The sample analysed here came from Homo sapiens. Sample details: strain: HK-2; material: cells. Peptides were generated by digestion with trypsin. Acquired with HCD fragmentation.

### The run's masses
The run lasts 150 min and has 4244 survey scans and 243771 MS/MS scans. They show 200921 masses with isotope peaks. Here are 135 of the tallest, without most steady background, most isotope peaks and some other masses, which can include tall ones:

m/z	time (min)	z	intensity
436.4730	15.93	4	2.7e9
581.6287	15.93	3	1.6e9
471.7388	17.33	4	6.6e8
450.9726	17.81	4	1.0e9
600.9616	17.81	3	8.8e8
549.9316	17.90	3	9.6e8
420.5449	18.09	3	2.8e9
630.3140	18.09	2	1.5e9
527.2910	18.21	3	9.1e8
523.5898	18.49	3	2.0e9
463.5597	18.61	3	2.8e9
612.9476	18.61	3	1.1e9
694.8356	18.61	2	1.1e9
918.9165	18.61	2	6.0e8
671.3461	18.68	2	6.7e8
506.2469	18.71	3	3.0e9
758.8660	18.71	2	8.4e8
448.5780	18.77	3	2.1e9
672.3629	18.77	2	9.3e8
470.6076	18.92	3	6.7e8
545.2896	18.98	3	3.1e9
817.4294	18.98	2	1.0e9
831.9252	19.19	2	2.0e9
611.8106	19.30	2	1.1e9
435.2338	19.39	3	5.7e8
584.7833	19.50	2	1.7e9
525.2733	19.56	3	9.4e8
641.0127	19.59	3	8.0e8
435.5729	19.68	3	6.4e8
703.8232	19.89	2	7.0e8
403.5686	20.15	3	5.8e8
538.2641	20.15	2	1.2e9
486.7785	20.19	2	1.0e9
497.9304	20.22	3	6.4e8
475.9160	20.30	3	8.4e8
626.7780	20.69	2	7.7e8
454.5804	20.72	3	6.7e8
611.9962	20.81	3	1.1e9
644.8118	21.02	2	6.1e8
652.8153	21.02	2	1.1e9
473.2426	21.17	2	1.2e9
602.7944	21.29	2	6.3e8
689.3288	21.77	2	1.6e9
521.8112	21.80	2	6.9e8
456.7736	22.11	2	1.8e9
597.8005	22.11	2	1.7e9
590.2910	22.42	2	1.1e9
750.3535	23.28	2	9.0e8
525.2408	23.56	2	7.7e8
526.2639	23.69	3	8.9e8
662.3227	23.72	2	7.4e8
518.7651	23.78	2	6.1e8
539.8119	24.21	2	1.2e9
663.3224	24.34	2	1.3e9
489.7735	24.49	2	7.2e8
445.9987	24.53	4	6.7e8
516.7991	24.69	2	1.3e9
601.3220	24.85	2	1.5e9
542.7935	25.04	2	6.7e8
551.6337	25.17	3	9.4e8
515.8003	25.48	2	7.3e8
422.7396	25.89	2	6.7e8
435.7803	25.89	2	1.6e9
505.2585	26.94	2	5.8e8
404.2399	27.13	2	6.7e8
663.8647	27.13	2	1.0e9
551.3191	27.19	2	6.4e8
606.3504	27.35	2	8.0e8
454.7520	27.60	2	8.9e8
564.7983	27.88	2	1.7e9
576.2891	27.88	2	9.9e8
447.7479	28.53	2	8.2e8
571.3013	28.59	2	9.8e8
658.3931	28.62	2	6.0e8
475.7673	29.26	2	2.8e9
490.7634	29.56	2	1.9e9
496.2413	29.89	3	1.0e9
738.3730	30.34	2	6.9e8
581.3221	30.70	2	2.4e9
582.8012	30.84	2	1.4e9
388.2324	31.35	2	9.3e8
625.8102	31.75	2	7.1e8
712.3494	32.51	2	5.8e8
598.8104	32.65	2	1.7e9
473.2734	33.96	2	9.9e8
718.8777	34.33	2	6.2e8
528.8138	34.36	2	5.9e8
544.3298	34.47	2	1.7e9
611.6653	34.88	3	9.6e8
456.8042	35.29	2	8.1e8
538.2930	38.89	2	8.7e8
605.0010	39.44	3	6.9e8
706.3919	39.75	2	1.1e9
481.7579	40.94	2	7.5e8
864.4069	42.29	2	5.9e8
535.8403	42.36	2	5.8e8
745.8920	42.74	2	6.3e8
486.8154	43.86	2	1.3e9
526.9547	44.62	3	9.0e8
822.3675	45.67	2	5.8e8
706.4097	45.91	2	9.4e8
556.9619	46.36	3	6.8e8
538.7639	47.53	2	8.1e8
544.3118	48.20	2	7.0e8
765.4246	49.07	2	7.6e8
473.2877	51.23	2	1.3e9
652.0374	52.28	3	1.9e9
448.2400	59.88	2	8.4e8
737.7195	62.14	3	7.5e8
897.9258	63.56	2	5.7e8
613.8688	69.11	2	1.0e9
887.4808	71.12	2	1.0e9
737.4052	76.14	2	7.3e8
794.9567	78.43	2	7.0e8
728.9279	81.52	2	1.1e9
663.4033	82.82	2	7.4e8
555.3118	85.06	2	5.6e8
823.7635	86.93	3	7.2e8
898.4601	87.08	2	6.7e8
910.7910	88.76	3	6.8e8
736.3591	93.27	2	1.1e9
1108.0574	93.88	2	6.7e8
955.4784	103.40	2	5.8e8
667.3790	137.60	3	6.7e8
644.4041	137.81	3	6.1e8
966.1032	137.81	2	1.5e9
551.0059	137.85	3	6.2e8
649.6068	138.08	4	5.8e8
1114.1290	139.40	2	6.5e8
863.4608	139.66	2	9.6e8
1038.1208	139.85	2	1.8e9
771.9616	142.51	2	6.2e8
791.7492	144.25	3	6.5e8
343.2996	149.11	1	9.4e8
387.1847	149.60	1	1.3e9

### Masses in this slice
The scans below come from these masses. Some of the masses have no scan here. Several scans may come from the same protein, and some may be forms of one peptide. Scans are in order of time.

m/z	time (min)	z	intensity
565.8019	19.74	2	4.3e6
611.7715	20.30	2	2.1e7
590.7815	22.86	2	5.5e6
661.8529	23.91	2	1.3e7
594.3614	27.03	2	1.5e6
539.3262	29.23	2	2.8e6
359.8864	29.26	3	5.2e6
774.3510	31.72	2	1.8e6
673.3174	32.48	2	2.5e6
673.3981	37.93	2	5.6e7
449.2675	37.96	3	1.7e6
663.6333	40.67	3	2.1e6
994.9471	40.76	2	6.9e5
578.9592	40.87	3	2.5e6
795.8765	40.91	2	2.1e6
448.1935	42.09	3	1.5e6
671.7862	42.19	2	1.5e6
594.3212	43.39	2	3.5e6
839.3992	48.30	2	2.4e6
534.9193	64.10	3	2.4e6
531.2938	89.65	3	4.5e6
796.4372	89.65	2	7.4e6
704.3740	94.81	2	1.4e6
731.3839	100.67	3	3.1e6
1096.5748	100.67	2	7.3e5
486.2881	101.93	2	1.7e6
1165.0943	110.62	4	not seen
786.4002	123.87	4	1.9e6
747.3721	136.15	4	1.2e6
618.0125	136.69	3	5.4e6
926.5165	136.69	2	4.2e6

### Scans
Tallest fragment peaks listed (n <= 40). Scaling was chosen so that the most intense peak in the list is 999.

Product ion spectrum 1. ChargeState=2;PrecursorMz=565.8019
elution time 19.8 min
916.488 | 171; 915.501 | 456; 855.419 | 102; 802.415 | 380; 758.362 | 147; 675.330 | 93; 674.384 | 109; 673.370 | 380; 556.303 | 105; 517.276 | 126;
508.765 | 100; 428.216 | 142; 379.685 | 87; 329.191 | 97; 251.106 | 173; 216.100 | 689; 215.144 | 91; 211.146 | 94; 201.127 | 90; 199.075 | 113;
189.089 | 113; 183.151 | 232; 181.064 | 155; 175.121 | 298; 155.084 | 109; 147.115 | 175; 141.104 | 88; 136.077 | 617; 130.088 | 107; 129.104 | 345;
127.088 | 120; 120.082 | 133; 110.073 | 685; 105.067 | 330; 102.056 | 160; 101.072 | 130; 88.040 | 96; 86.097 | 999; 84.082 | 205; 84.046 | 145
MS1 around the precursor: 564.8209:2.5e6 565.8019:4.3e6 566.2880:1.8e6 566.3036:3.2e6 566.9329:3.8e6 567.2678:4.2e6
Rank 1: SQLEGVNVER
Certainty: almost certain
Marked peaks: imm E-H2O 84.05 | imm L/I 86.10 | imm Q 101.07 | imm E 102.06 | y1 175.12 | b2-NH3 199.08 | b2 216.10 | QLEG internal 428.22 | y4 517.28 | y6 673.37 | y7 802.42 | y8 915.50

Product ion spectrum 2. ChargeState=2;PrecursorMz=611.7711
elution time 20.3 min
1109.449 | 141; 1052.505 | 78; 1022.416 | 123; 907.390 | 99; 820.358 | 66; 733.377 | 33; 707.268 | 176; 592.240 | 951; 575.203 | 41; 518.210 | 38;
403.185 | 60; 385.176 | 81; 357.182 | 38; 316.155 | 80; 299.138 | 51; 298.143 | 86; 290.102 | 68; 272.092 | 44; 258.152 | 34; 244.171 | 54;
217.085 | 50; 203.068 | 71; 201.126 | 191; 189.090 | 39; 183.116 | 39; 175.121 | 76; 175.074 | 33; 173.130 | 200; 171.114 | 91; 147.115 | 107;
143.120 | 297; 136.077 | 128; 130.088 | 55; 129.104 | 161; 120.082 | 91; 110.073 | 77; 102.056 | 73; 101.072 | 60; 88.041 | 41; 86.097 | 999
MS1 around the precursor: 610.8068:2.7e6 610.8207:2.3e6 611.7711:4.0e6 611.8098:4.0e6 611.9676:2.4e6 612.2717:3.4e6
Rank 1: ISDSLDPC[+57.0215]C[+57.0215]R
Certainty: almost certain
Marked peaks: imm L/I 86.10 | imm D 88.04 | a2 173.13 | SD-CO internal 175.07 | y1 175.12 | b2-H2O 183.12 | b2 201.13 | SD internal 203.07 | SDS-H2O internal 272.09 | SDS internal 290.10 | b3-H2O 298.14 | b3 316.16 | b4-H2O 385.18 | b4 403.19 | y4 592.24 | y5 707.27 | y6 820.36 | y7 907.39 | y8 1022.42 | y9 1109.45

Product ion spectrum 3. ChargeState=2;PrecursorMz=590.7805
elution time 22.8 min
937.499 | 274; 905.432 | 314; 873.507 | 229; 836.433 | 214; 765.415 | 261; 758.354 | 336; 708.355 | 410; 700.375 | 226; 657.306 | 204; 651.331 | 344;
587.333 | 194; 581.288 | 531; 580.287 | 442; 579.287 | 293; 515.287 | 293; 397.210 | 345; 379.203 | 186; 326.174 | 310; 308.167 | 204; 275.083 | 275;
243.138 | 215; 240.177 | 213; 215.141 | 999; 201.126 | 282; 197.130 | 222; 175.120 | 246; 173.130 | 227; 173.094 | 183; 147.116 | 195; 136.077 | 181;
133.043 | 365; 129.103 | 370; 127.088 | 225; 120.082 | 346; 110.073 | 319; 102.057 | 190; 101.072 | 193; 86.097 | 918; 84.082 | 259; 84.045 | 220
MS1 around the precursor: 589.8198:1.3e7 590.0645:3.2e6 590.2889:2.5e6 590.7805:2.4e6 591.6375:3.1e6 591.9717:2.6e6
Rank 1: EGASQGMTPFR
Certainty: about even
Marked peaks: imm E-H2O 84.05 | imm Q 101.07 | a1 102.06 | imm F 120.08 | y1 175.12 | y5 651.33 | y6 708.36 | y8-H2O 905.43

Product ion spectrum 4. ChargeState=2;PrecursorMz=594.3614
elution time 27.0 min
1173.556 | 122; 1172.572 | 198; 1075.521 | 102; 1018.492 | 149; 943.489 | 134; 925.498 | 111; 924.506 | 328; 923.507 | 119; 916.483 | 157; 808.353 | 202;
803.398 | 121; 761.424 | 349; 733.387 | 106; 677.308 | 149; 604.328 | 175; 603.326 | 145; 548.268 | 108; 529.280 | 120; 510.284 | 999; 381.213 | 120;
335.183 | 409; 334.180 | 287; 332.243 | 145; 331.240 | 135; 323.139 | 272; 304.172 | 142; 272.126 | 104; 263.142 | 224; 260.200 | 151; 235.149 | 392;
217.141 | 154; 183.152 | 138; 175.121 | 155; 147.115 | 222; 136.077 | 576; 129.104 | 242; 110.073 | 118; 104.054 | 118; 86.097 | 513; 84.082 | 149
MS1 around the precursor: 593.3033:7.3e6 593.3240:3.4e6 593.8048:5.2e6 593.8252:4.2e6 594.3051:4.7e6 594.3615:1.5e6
Rank 1: no confident match

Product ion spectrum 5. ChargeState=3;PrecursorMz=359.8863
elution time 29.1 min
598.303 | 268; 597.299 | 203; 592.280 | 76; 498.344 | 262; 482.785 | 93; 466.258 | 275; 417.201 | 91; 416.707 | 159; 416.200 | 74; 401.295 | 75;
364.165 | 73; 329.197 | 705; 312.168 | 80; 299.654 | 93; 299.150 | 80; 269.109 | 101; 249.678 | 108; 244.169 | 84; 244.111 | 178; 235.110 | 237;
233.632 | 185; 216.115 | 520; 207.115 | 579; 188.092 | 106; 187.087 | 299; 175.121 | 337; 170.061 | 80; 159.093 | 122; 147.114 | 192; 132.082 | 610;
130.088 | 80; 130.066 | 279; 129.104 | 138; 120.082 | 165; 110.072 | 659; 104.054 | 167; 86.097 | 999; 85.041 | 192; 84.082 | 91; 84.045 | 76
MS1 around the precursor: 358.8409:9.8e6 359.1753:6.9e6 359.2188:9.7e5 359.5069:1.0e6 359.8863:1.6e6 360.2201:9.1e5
Rank 1: none found

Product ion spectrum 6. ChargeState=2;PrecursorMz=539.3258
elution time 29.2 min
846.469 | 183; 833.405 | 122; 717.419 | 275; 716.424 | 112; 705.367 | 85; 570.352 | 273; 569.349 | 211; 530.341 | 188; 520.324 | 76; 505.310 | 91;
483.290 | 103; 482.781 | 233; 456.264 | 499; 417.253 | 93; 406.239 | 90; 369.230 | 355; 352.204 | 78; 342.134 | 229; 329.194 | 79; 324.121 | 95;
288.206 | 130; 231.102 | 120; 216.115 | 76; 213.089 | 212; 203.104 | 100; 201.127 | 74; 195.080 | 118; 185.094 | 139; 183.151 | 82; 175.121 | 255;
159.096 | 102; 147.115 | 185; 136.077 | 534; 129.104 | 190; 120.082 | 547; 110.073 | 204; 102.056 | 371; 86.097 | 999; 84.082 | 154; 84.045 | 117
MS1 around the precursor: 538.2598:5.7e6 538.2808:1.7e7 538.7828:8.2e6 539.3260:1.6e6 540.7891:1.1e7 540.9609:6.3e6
Rank 1: no peptide assigned

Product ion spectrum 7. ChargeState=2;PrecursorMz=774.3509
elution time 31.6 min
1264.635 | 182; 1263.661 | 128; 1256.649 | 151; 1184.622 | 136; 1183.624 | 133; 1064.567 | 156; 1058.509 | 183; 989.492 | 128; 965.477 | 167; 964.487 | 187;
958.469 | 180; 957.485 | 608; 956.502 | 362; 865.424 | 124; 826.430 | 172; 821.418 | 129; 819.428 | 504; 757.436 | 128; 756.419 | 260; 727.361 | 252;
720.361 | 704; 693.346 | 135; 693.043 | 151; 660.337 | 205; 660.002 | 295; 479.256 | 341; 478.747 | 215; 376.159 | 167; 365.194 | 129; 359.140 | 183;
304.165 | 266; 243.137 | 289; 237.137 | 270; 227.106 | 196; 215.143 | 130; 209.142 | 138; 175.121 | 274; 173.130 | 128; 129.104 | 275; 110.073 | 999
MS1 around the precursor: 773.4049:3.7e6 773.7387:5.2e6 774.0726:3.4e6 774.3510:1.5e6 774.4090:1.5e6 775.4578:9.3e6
Rank 1: GWDMTMVTHDQAR
Certainty: more likely than not
Marked peaks: imm H 110.07 | y1 175.12 | b3 359.14 | y6 727.36 | y7 826.43 | y8 957.49 | y9 1058.51

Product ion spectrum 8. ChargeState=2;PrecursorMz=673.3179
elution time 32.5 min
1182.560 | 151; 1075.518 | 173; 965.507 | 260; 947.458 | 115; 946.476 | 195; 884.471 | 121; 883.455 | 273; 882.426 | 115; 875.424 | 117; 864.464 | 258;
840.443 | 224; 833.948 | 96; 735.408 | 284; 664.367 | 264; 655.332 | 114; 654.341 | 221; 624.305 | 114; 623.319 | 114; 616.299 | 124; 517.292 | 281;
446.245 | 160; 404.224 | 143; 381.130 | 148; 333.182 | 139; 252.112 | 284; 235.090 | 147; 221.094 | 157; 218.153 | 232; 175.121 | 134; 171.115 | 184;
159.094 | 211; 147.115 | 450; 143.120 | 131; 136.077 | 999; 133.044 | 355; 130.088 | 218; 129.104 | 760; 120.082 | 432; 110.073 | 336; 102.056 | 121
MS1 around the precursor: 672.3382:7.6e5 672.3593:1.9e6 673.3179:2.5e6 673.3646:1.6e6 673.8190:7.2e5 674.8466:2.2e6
Rank 1: YGC[+57.0215]TEAFLADAK
Certainty: almost certain
Marked peaks: imm E 102.06 | imm F 120.08 | y1-H2O 129.10 | y1-NH3 130.09 | imm C(cam) 133.04 | imm Y 136.08 | y1 147.12 | y2 218.15 | b2 221.09 | y3 333.18 | b3 381.13 | y4 404.22 | y5 517.29 | y6 664.37 | y7 735.41 | y8 864.46 | y9 965.51 | y11 1182.56

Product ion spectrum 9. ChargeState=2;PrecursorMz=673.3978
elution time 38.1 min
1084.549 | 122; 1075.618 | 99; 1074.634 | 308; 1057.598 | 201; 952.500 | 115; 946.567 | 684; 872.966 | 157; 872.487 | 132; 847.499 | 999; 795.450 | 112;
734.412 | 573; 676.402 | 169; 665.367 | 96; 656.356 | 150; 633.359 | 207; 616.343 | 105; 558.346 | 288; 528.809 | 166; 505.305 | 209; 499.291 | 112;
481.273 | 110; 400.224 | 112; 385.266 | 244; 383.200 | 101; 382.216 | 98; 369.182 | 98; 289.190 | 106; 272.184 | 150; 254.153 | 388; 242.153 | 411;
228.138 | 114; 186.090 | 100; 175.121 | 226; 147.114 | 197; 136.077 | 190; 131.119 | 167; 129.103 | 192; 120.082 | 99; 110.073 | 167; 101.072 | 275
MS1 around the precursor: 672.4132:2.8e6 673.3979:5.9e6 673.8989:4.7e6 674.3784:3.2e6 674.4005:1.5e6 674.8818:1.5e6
Rank 1: GTIQVITQGTSLK
Certainty: almost certain
Marked peaks: imm Q 101.07 | y1-H2O 129.10 | y1 147.11 | QG internal 186.09 | QV internal 228.14 | IQ internal 242.15 | b3-H2O 254.15 | b4-H2O 382.22 | b4-NH3 383.20 | b4 400.22 | b5-H2O 481.27 | b5 499.29 | y5 505.31 | y10-H2O^2 528.81 | y6-NH3 616.34 | y6 633.36 | y7 734.41 | y8 847.50 | y9 946.57 | y10-NH3 1057.60 | y10 1074.63

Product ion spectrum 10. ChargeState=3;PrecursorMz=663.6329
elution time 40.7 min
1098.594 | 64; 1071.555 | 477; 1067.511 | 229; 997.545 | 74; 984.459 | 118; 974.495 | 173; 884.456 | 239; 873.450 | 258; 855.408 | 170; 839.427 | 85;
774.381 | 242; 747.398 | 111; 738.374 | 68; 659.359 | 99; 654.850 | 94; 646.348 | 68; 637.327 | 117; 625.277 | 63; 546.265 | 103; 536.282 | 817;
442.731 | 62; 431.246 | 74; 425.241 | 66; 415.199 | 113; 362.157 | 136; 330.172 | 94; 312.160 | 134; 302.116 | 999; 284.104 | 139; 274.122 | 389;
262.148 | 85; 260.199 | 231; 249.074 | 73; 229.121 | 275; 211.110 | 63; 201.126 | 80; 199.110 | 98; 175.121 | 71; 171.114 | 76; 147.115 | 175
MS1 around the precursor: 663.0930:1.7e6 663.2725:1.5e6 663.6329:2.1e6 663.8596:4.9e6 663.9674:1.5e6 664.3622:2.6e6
Rank 1: ATSSHFSASEESMDFLDK
Certainty: about even
Marked peaks: y1 147.12 | y5 637.33 | y7 855.41

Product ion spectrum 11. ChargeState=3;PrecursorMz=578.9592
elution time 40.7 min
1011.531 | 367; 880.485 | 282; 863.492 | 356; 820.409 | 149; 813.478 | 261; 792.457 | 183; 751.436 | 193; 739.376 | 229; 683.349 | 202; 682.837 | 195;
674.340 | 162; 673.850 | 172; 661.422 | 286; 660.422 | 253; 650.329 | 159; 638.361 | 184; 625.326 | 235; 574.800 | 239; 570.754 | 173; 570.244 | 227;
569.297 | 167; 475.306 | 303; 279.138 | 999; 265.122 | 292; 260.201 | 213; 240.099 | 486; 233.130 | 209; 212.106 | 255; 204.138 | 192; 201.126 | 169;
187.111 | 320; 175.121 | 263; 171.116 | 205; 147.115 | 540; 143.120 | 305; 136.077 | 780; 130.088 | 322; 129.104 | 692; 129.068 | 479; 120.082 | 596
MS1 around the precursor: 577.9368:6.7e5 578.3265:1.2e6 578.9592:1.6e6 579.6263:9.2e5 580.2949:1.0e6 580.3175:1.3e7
Rank 1: EQLDTHMELYSQLK
Certainty: almost certain
Marked peaks: y1-H2O 129.10 | y1-NH3 130.09 | imm Y 136.08 | y1 147.12 | b2-H2O 240.10 | y2 260.20 | b5-NH3 570.24 | y9^2 574.80 | y10^2 625.33 | y5 638.36 | y11^2 682.84 | y12^2 739.38 | y6 751.44 | y7 880.49 | y8 1011.53

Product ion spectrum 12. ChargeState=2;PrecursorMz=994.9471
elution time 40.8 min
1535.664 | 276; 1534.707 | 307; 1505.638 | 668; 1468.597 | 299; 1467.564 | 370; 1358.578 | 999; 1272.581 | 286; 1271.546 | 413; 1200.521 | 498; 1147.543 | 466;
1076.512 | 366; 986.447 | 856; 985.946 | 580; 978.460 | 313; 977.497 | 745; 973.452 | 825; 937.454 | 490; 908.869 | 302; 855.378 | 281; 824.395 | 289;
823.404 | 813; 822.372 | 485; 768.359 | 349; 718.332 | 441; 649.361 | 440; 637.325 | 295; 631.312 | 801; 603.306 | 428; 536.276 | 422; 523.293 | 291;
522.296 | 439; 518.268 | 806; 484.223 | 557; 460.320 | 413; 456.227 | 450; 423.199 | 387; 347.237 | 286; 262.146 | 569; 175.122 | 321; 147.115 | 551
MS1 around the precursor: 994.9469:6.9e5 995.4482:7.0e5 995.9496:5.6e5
Rank 1: ATSSHFSASEESMDFLDK
Certainty: almost certain
Marked peaks: y1 147.12 | b5 484.22 | y4 522.30 | y5 637.33 | y6 768.36 | y7 855.38 | y10 1200.52 | y11 1271.55 | y12 1358.58 | b14 1467.56 | y13 1505.64

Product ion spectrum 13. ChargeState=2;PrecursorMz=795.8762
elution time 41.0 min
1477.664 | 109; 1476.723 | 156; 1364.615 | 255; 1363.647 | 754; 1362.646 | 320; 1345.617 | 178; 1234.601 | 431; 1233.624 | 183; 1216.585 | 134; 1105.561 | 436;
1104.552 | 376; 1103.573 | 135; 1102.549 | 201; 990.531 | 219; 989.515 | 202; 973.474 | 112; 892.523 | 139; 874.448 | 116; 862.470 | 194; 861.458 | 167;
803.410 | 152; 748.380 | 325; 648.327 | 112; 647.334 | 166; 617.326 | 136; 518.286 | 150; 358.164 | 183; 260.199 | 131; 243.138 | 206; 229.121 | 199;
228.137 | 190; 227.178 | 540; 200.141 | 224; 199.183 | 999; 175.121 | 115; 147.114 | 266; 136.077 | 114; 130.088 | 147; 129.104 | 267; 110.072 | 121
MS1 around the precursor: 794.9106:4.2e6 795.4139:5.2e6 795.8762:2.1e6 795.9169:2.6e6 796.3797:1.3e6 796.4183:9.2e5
Rank 1: IDEMNNAWENLNK
Certainty: almost certain
Marked peaks: y1-H2O 129.10 | y1-NH3 130.09 | y1 147.11 | b2 229.12 | b3 358.16 | y5 617.33 | y6 803.41 | y7 874.45 | y9 1102.55 | y11-NH3 1345.62 | y11 1362.65 | y12 1477.66

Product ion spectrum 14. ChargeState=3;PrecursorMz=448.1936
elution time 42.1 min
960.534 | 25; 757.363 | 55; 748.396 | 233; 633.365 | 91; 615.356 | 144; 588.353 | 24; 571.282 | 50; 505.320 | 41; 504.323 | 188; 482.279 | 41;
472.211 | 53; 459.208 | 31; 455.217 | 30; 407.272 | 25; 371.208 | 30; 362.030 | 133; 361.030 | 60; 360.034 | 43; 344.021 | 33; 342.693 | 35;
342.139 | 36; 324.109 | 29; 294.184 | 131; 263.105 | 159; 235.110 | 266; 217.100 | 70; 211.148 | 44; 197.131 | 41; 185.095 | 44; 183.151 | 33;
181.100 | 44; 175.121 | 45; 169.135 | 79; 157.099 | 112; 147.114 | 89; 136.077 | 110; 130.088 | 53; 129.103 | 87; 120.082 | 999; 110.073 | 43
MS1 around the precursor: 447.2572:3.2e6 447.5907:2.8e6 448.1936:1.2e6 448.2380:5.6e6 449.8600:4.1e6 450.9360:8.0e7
Rank 1: DFYC[+57.0215]WVC[+57.0215]HR
Certainty: highly likely
Marked peaks: imm H 110.07 | imm F 120.08 | imm Y 136.08 | y1 175.12 | a2 235.11 | b2 263.11 | y3 472.21 | y4 571.28 | y5 757.36

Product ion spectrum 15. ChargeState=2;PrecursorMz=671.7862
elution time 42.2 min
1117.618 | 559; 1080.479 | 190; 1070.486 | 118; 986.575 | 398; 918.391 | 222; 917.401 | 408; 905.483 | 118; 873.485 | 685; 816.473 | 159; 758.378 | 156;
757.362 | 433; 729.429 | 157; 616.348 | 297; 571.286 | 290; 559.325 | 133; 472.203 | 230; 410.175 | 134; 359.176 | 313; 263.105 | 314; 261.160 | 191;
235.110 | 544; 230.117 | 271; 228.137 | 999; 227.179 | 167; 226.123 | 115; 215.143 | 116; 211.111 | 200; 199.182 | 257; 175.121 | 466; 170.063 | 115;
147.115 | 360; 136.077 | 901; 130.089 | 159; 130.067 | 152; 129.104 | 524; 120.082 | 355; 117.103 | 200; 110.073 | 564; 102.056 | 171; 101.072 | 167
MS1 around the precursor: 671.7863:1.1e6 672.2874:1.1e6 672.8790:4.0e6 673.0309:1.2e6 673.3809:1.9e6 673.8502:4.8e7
Same neutral mass as scan 14, in a different charge state and at about the same time. Shared peaks include that scan's b2, y1, y3, y4 and y5.
Rank 1: DFYC[+57.0215]WVC[+57.0215]HR
Certainty: almost certain
Marked peaks: imm H 110.07 | imm F 120.08 | imm Y 136.08 | y1 175.12 | a2 235.11 | b2 263.11 | y3 472.20 | y4 571.29 | y5 757.36 | y6 917.40 | y7 1080.48

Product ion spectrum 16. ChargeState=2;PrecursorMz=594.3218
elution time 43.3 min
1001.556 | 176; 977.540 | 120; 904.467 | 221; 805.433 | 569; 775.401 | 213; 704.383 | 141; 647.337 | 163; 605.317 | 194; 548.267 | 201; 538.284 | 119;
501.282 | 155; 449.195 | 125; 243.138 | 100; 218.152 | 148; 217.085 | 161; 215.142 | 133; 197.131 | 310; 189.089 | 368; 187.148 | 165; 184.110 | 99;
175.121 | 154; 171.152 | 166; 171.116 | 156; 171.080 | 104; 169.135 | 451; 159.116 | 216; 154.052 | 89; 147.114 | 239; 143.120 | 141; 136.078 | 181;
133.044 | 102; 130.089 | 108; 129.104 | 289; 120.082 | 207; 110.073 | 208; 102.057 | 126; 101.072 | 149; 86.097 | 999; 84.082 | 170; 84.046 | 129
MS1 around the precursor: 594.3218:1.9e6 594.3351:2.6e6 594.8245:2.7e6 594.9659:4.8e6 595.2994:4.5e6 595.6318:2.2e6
Rank 1: GILEQVVNC[+57.0215]R
Certainty: almost certain
Marked peaks: imm E-H2O 84.05 | imm L/I 86.10 | imm Q 101.07 | imm E 102.06 | imm C(cam) 133.04 | a2 143.12 | b2 171.12 | y1 175.12 | y3 449.20 | y4 548.27 | y5 647.34 | y6 775.40

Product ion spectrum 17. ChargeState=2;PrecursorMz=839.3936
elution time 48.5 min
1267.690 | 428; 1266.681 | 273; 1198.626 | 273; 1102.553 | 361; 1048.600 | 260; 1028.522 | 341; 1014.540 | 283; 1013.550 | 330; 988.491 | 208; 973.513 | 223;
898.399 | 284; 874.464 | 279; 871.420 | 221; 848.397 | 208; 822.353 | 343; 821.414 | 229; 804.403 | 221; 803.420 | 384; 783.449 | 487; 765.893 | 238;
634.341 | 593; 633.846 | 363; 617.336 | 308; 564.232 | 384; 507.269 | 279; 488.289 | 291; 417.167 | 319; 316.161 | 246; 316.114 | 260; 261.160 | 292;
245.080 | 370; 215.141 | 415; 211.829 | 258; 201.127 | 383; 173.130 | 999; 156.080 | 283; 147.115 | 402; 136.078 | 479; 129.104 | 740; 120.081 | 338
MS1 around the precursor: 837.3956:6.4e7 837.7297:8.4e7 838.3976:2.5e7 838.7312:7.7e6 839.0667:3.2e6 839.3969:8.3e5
Against scan 13, the neutral mass is about 87.03 Da heavier. Recurring here: that scan's y1, y5, y6, y7 and y9. Shifted by that mass: scan 13's b2 to 316.16 (b3 here).
Rank 1: SIDEMNNAWENLNK
Certainty: highly likely
Marked peaks: y1-H2O 129.10 | y1 147.12 | a2 173.13 | b2 201.13 | y2 261.16 | b3 316.16 | y4 488.29 | y5 617.34 | y6 803.42 | y7 874.46 | y8 988.49 | y9 1102.55

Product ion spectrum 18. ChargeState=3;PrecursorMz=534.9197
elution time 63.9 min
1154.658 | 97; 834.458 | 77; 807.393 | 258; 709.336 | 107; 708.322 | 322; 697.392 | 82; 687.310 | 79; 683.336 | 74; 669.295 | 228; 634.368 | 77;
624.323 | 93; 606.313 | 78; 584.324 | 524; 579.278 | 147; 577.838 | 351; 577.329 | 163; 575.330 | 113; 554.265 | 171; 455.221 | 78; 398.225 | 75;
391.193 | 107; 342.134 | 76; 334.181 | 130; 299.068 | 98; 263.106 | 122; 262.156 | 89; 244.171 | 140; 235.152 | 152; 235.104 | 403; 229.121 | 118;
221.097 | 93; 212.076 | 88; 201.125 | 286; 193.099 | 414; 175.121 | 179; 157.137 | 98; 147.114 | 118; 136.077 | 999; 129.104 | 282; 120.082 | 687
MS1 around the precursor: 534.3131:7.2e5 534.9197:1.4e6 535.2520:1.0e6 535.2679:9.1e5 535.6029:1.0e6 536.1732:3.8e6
Rank 1: HPLFEYFDYESR
Certainty: almost certain
Marked peaks: imm F 120.08 | imm Y 136.08 | y1 175.12 | y2 262.16 | y3 391.19 | y4 554.27 | b5-H2O 606.31 | b5 624.32 | y5 669.30

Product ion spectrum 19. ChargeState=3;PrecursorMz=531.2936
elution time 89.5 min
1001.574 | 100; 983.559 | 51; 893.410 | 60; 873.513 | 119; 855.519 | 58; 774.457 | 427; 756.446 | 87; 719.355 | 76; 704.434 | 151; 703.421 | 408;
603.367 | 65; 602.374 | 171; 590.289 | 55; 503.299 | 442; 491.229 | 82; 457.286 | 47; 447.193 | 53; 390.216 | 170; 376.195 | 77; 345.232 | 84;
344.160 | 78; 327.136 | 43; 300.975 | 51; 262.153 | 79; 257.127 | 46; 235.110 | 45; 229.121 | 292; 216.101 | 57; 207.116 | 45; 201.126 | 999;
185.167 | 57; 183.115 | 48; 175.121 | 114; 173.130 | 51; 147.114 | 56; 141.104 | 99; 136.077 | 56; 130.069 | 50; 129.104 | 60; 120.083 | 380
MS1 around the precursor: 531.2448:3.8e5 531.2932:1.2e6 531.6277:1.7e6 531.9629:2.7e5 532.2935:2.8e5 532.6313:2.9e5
Rank 1: DIFSQQVATVIQSR
Certainty: almost certain
Marked peaks: imm F 120.08 | y1 175.12 | a2 201.13 | FS-CO internal 207.12 | SQ internal 216.10 | b2 229.12 | FS internal 235.11 | QQ internal 257.13 | y2 262.15 | SQQ internal 344.16 | b3 376.20 | y3 390.22 | FSQQ internal 491.23 | y4 503.30 | y5 602.37 | y6 703.42 | b6 719.36 | y7-H2O 756.45 | y7 774.46 | y8-H2O 855.52 | y8 873.51 | y9-H2O 983.56 | y9 1001.57

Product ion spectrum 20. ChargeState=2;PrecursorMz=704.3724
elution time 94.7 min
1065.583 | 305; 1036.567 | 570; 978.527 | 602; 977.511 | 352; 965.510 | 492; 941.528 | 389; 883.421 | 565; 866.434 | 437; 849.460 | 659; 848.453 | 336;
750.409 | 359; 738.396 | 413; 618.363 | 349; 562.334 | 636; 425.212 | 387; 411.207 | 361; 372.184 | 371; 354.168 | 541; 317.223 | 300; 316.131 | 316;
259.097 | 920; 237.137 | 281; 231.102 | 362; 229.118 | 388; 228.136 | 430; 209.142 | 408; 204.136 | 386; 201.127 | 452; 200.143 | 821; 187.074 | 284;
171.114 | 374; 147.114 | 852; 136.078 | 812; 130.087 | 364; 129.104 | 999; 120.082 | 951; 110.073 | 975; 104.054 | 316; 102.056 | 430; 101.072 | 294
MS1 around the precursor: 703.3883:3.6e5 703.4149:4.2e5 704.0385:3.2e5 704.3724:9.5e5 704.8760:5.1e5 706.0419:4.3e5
Rank 1: EEIAVQFVDMVK
Certainty: almost certain
Marked peaks: imm Q 101.07 | a1 102.06 | imm M 104.05 | imm F 120.08 | y1-H2O 129.10 | y1-NH3 130.09 | y1 147.11 | a2 231.10 | b2 259.10 | b3-H2O 354.17 | b3 372.18 | y7-NH3^2 425.21 | y6 738.40 | y7-H2O 848.45 | y7 866.43 | y8 965.51 | y9 1036.57

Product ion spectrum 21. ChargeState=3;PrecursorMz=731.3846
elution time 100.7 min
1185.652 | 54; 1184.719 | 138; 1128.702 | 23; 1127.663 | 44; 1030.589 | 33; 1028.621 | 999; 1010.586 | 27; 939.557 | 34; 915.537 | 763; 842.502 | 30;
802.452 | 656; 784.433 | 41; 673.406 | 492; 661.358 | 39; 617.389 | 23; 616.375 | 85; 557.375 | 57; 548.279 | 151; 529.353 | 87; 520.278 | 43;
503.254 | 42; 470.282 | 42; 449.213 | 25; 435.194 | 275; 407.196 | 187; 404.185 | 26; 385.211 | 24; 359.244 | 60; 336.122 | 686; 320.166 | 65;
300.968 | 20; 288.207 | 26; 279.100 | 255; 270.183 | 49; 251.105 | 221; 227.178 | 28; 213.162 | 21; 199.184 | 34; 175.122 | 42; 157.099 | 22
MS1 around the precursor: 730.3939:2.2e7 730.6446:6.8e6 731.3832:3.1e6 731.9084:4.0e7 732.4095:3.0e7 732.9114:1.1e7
Rank 1: DTQDIVHDLESPGIDPSIIK
Certainty: about even
Marked peaks: y5-H2O^2 270.18 | y9^2 470.28 | y5 557.38 | y8 842.50 | y9 939.56

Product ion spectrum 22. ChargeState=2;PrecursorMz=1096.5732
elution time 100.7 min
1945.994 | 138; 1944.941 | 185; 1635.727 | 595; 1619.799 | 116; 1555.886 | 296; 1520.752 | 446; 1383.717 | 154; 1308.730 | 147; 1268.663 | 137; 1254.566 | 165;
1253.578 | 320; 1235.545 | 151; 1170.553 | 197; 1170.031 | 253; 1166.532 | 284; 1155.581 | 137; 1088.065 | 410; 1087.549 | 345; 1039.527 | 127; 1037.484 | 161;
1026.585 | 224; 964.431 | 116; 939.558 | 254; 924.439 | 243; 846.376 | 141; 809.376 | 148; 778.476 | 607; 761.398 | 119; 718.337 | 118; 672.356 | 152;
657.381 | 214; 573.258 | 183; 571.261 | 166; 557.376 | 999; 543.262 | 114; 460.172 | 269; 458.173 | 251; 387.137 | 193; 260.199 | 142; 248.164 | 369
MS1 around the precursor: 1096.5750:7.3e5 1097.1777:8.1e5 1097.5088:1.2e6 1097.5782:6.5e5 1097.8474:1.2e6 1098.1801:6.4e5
Rank 1: DTQDIVHDLESPGIDPSIIK
Certainty: highly likely
Marked peaks: y2 260.20 | b4 460.17 | y5 557.38 | b5 573.26 | b7 809.38 | y9 939.56 | y10 1026.59 | b9 1037.48 | p-H2O^2 1087.55 | p-NH3^2 1088.07 | b10 1166.53 | b11-H2O 1235.55 | b11 1253.58 | y13 1383.72 | b14 1520.75 | b15 1635.73

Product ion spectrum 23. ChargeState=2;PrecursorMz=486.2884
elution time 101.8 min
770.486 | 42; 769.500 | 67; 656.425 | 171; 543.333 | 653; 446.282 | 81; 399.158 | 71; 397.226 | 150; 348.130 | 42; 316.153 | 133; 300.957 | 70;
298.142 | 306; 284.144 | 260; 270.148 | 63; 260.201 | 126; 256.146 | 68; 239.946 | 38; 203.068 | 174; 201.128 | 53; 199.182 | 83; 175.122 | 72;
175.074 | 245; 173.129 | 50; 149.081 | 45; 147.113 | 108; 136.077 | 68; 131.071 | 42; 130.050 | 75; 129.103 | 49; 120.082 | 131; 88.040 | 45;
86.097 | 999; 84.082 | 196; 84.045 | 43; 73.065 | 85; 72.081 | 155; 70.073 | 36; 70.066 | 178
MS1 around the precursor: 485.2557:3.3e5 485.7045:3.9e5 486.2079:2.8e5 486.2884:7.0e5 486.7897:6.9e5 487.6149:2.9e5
Rank 1: DSLIPWIK
Certainty: almost certain
Marked peaks: imm P 70.07 | imm K-NH3 84.08 | imm L/I 86.10 | a1 88.04 | y1-H2O 129.10 | y1 147.11 | a2 175.07 | b2 203.07 | PW-CO internal 256.15 | y2 260.20 | PW internal 284.14 | b3-H2O 298.14 | b3 316.15 | IPW internal 397.23 | y3 446.28 | y4 543.33 | y5 656.43 | y6 769.50

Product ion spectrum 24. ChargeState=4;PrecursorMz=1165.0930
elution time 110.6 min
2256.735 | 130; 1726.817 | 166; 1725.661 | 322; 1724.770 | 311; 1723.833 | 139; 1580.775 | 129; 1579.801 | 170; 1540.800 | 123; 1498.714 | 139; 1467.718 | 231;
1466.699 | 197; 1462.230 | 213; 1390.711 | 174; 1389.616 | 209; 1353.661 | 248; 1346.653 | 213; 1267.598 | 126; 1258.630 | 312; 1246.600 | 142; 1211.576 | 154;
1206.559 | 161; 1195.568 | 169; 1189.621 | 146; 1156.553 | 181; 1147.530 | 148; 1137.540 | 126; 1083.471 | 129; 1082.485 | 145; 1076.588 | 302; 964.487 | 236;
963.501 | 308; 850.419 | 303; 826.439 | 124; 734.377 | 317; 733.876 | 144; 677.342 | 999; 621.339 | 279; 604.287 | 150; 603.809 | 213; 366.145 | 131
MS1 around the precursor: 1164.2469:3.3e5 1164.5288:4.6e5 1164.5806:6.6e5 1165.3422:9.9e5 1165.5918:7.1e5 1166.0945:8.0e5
Rank 1: HQELLSQQQNFILATQSAQAFLDQHGHNLTPEEQQMLQQK
Certainty: highly likely
Marked peaks: b10^2 603.81 | b5 621.34 | b11^2 677.34 | b12^2 733.88 | b8 964.49 | y19^2 1137.54 | y21^2 1246.60 | y10 1258.63 | b11 1353.66 | b26^2 1467.72 | b13 1579.80 | y14 1723.83

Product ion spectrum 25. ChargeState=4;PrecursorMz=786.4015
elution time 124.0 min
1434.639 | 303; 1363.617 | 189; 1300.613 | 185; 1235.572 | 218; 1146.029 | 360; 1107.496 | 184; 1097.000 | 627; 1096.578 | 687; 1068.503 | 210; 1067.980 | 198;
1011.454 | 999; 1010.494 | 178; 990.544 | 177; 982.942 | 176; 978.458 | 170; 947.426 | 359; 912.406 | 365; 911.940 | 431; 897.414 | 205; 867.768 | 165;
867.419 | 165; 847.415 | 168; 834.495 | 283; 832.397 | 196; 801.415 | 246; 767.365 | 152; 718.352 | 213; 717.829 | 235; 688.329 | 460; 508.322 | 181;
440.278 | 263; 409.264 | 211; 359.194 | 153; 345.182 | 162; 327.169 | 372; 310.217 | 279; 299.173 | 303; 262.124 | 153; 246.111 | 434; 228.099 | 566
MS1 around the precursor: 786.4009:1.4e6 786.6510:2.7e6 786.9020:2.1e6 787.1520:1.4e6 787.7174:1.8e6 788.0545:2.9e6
Rank 1: SGTVPTPLVVGLGAAC[+57.0215]EVAQQEMEYDHKR
Certainty: almost certain
Marked peaks: b3-H2O 228.10 | b3 246.11 | VAQ internal 299.17 | PLV internal 310.22 | b4-H2O 327.17 | b4 345.18 | y3 440.28 | y11^2 717.83 | y5 718.35 | y12^2 767.37 | b9-H2O 834.50 | y6 847.42 | y23^3 867.42 | y15^2 947.43 | y7 978.46 | y16^2 982.94 | y17^2 1011.45 | y18^2 1067.98 | y8 1107.50 | y20^2 1146.03 | y9 1235.57 | y10 1363.62 | y11 1434.64

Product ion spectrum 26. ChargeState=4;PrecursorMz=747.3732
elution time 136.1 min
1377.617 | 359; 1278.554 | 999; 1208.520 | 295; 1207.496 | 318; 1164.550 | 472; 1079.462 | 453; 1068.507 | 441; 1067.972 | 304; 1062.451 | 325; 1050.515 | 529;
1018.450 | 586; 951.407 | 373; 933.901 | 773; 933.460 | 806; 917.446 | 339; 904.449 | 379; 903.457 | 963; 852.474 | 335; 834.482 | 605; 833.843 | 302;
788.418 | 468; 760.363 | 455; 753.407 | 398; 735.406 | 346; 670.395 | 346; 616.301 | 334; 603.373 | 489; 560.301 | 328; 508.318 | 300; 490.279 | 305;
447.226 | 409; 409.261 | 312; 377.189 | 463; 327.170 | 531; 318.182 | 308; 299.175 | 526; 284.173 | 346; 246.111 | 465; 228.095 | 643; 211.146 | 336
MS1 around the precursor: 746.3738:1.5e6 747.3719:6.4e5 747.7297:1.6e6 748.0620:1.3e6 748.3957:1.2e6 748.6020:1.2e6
Relative to scan 25, this peptide measures about 156.11 Da lighter. Shared peaks include scan 25's b3. Shifted by that mass, divided by the ion's charge: scan 25's y3 to 284.17 (y2 here), y9 to 1079.46 (y8 here), y10 to 1207.50 (y9 here), y20^2 to 1067.97 (y19^2 here).
Rank 1: SGTVPTPLVVGLGAAC[+57.0215]EVAQQEMEYDHK
Certainty: highly likely
Marked peaks: b3-H2O 228.10 | b3 246.11 | y2 284.17 | b4-H2O 327.17 | PTPLV internal 508.32 | b8-H2O 735.41 | b8 753.41 | y13^2 833.84 | b9-H2O 834.48 | b9 852.47 | y18^2 1018.45 | y19^2 1067.97 | y8 1079.46 | y9 1207.50 | y10 1278.55 | y11 1377.62

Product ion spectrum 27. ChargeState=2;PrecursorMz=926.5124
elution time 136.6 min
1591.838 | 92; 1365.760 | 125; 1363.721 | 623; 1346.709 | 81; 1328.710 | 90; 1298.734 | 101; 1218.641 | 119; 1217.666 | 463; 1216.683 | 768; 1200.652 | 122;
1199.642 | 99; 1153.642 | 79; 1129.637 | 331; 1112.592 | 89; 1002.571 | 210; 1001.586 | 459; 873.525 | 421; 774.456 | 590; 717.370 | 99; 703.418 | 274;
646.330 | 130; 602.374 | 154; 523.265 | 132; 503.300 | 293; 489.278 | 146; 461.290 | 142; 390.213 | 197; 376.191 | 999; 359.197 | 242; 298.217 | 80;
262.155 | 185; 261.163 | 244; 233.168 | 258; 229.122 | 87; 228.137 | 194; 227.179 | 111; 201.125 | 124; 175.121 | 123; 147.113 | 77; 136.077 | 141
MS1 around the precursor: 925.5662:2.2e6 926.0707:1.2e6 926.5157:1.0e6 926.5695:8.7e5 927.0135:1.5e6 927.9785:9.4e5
Compared with scan 19, the neutral mass is about 260.15 Da heavier. Shared peaks include that scan's y2, y3, y4, y5, y6, y7, y8 and y9. Moved by the same mass: scan 19's b2 to 489.28 (b4 here).
Rank 1: LFDIFSQQVATVIQSR
Certainty: almost certain
Marked peaks: y1 175.12 | TV internal 201.13 | QV internal 228.14 | DI internal 229.12 | a2 233.17 | b2 261.16 | y2 262.16 | b3 376.19 | y3 390.21 | b4 489.28 | y4 503.30 | FDIF internal 523.27 | y5 602.37 | y6 703.42 | y7 774.46 | y8 873.53 | y9 1001.59 | y10 1129.64 | y11-NH3 1199.64 | y11-NH3 isotope 1200.65 | y11 1216.68

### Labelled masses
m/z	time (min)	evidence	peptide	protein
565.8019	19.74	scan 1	SQLEGVNVER	VPS35
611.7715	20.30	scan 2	ISDSLDPC[+57.0215]C[+57.0215]R	PHGDH
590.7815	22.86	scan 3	EGASQGMTPFR (only a guess)	MACF1, if the peptide is right
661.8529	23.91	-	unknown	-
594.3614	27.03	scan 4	unknown	-
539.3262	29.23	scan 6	unknown	-
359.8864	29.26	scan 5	unknown	-
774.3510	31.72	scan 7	GWDMTMVTHDQAR (uncertain)	TAX1BP3, if the peptide is right
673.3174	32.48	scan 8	YGC[+57.0215]TEAFLADAK	ZMYND8
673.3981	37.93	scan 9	GTIQVITQGTSLK	PHGDH
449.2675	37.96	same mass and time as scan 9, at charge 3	GTIQVITQGTSLK	PHGDH
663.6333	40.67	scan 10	ATSSHFSASEESMDFLDK (uncertain)	ZMYND8, if the peptide is right
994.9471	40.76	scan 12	ATSSHFSASEESMDFLDK	ZMYND8
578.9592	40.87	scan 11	EQLDTHMELYSQLK	MACF1
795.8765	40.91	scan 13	IDEMNNAWENLNK	MACF1
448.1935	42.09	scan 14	DFYC[+57.0215]WVC[+57.0215]HR	ZMYND8
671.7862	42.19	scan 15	DFYC[+57.0215]WVC[+57.0215]HR	ZMYND8
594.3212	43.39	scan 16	GILEQVVNC[+57.0215]R	VPS35
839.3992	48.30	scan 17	SIDEMNNAWENLNK	MACF1
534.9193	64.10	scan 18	HPLFEYFDYESR	VPS35
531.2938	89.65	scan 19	DIFSQQVATVIQSR	VPS35
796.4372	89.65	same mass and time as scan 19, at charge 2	DIFSQQVATVIQSR	VPS35
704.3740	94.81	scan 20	EEIAVQFVDMVK	PHGDH
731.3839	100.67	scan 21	DTQDIVHDLESPGIDPSIIK (uncertain)	MACF1, if the peptide is right
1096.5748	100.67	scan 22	DTQDIVHDLESPGIDPSIIK	MACF1
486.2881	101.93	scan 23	DSLIPWIK	MACF1
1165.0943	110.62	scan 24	HQELLSQQQNFILATQSAQAFLDQHGHNLTPEEQQMLQQK	MACF1
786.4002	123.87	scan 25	SGTVPTPLVVGLGAAC[+57.0215]EVAQQEMEYDHKR	NFS1
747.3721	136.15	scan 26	SGTVPTPLVVGLGAAC[+57.0215]EVAQQEMEYDHK	NFS1
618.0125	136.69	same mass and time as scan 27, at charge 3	LFDIFSQQVATVIQSR	VPS35
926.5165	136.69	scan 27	LFDIFSQQVATVIQSR	VPS35

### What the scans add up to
- Scans 1, 16, 18, 19 and 27: 5 peptides of Vacuolar protein sorting-associated protein 35 (VPS35, Q96QK1). These scans cover residues 228-237, 245-254, 324-339 and 422-433 of its 796 residues.
- Scans 2, 9 and 20: 3 peptides of D-3-phosphoglycerate dehydrogenase (PHGDH, O43175). These scans cover residues 11-20, 297-308 and 352-364 of its 533 residues.
- Scans 8, 12, 14 and 15: 3 peptides of MYND-type zinc finger-containing chromatin reader ZMYND8 (ZMYND8, Q9ULU4). These scans cover residues 88-96, 207-218 and 454-471 of its 1186 residues. Scan 10 may belong here too.
- Scans 11, 13, 17, 22, 23 and 24: 6 peptides of Microtubule-actin cross-linking factor 1, isoforms 1/2/3/4/5 (MACF1, Q9UPN3). These scans cover residues 324-331, 3816-3855, 6022-6041, 6086-6099 and 6370-6383 of its 7388 residues. Scans 3 and 21 may belong here too.
- Scans 25 and 26: 2 peptides of Cysteine desulfurase (NFS1, Q9Y697). These scans cover residues 293-321 of its 457 residues.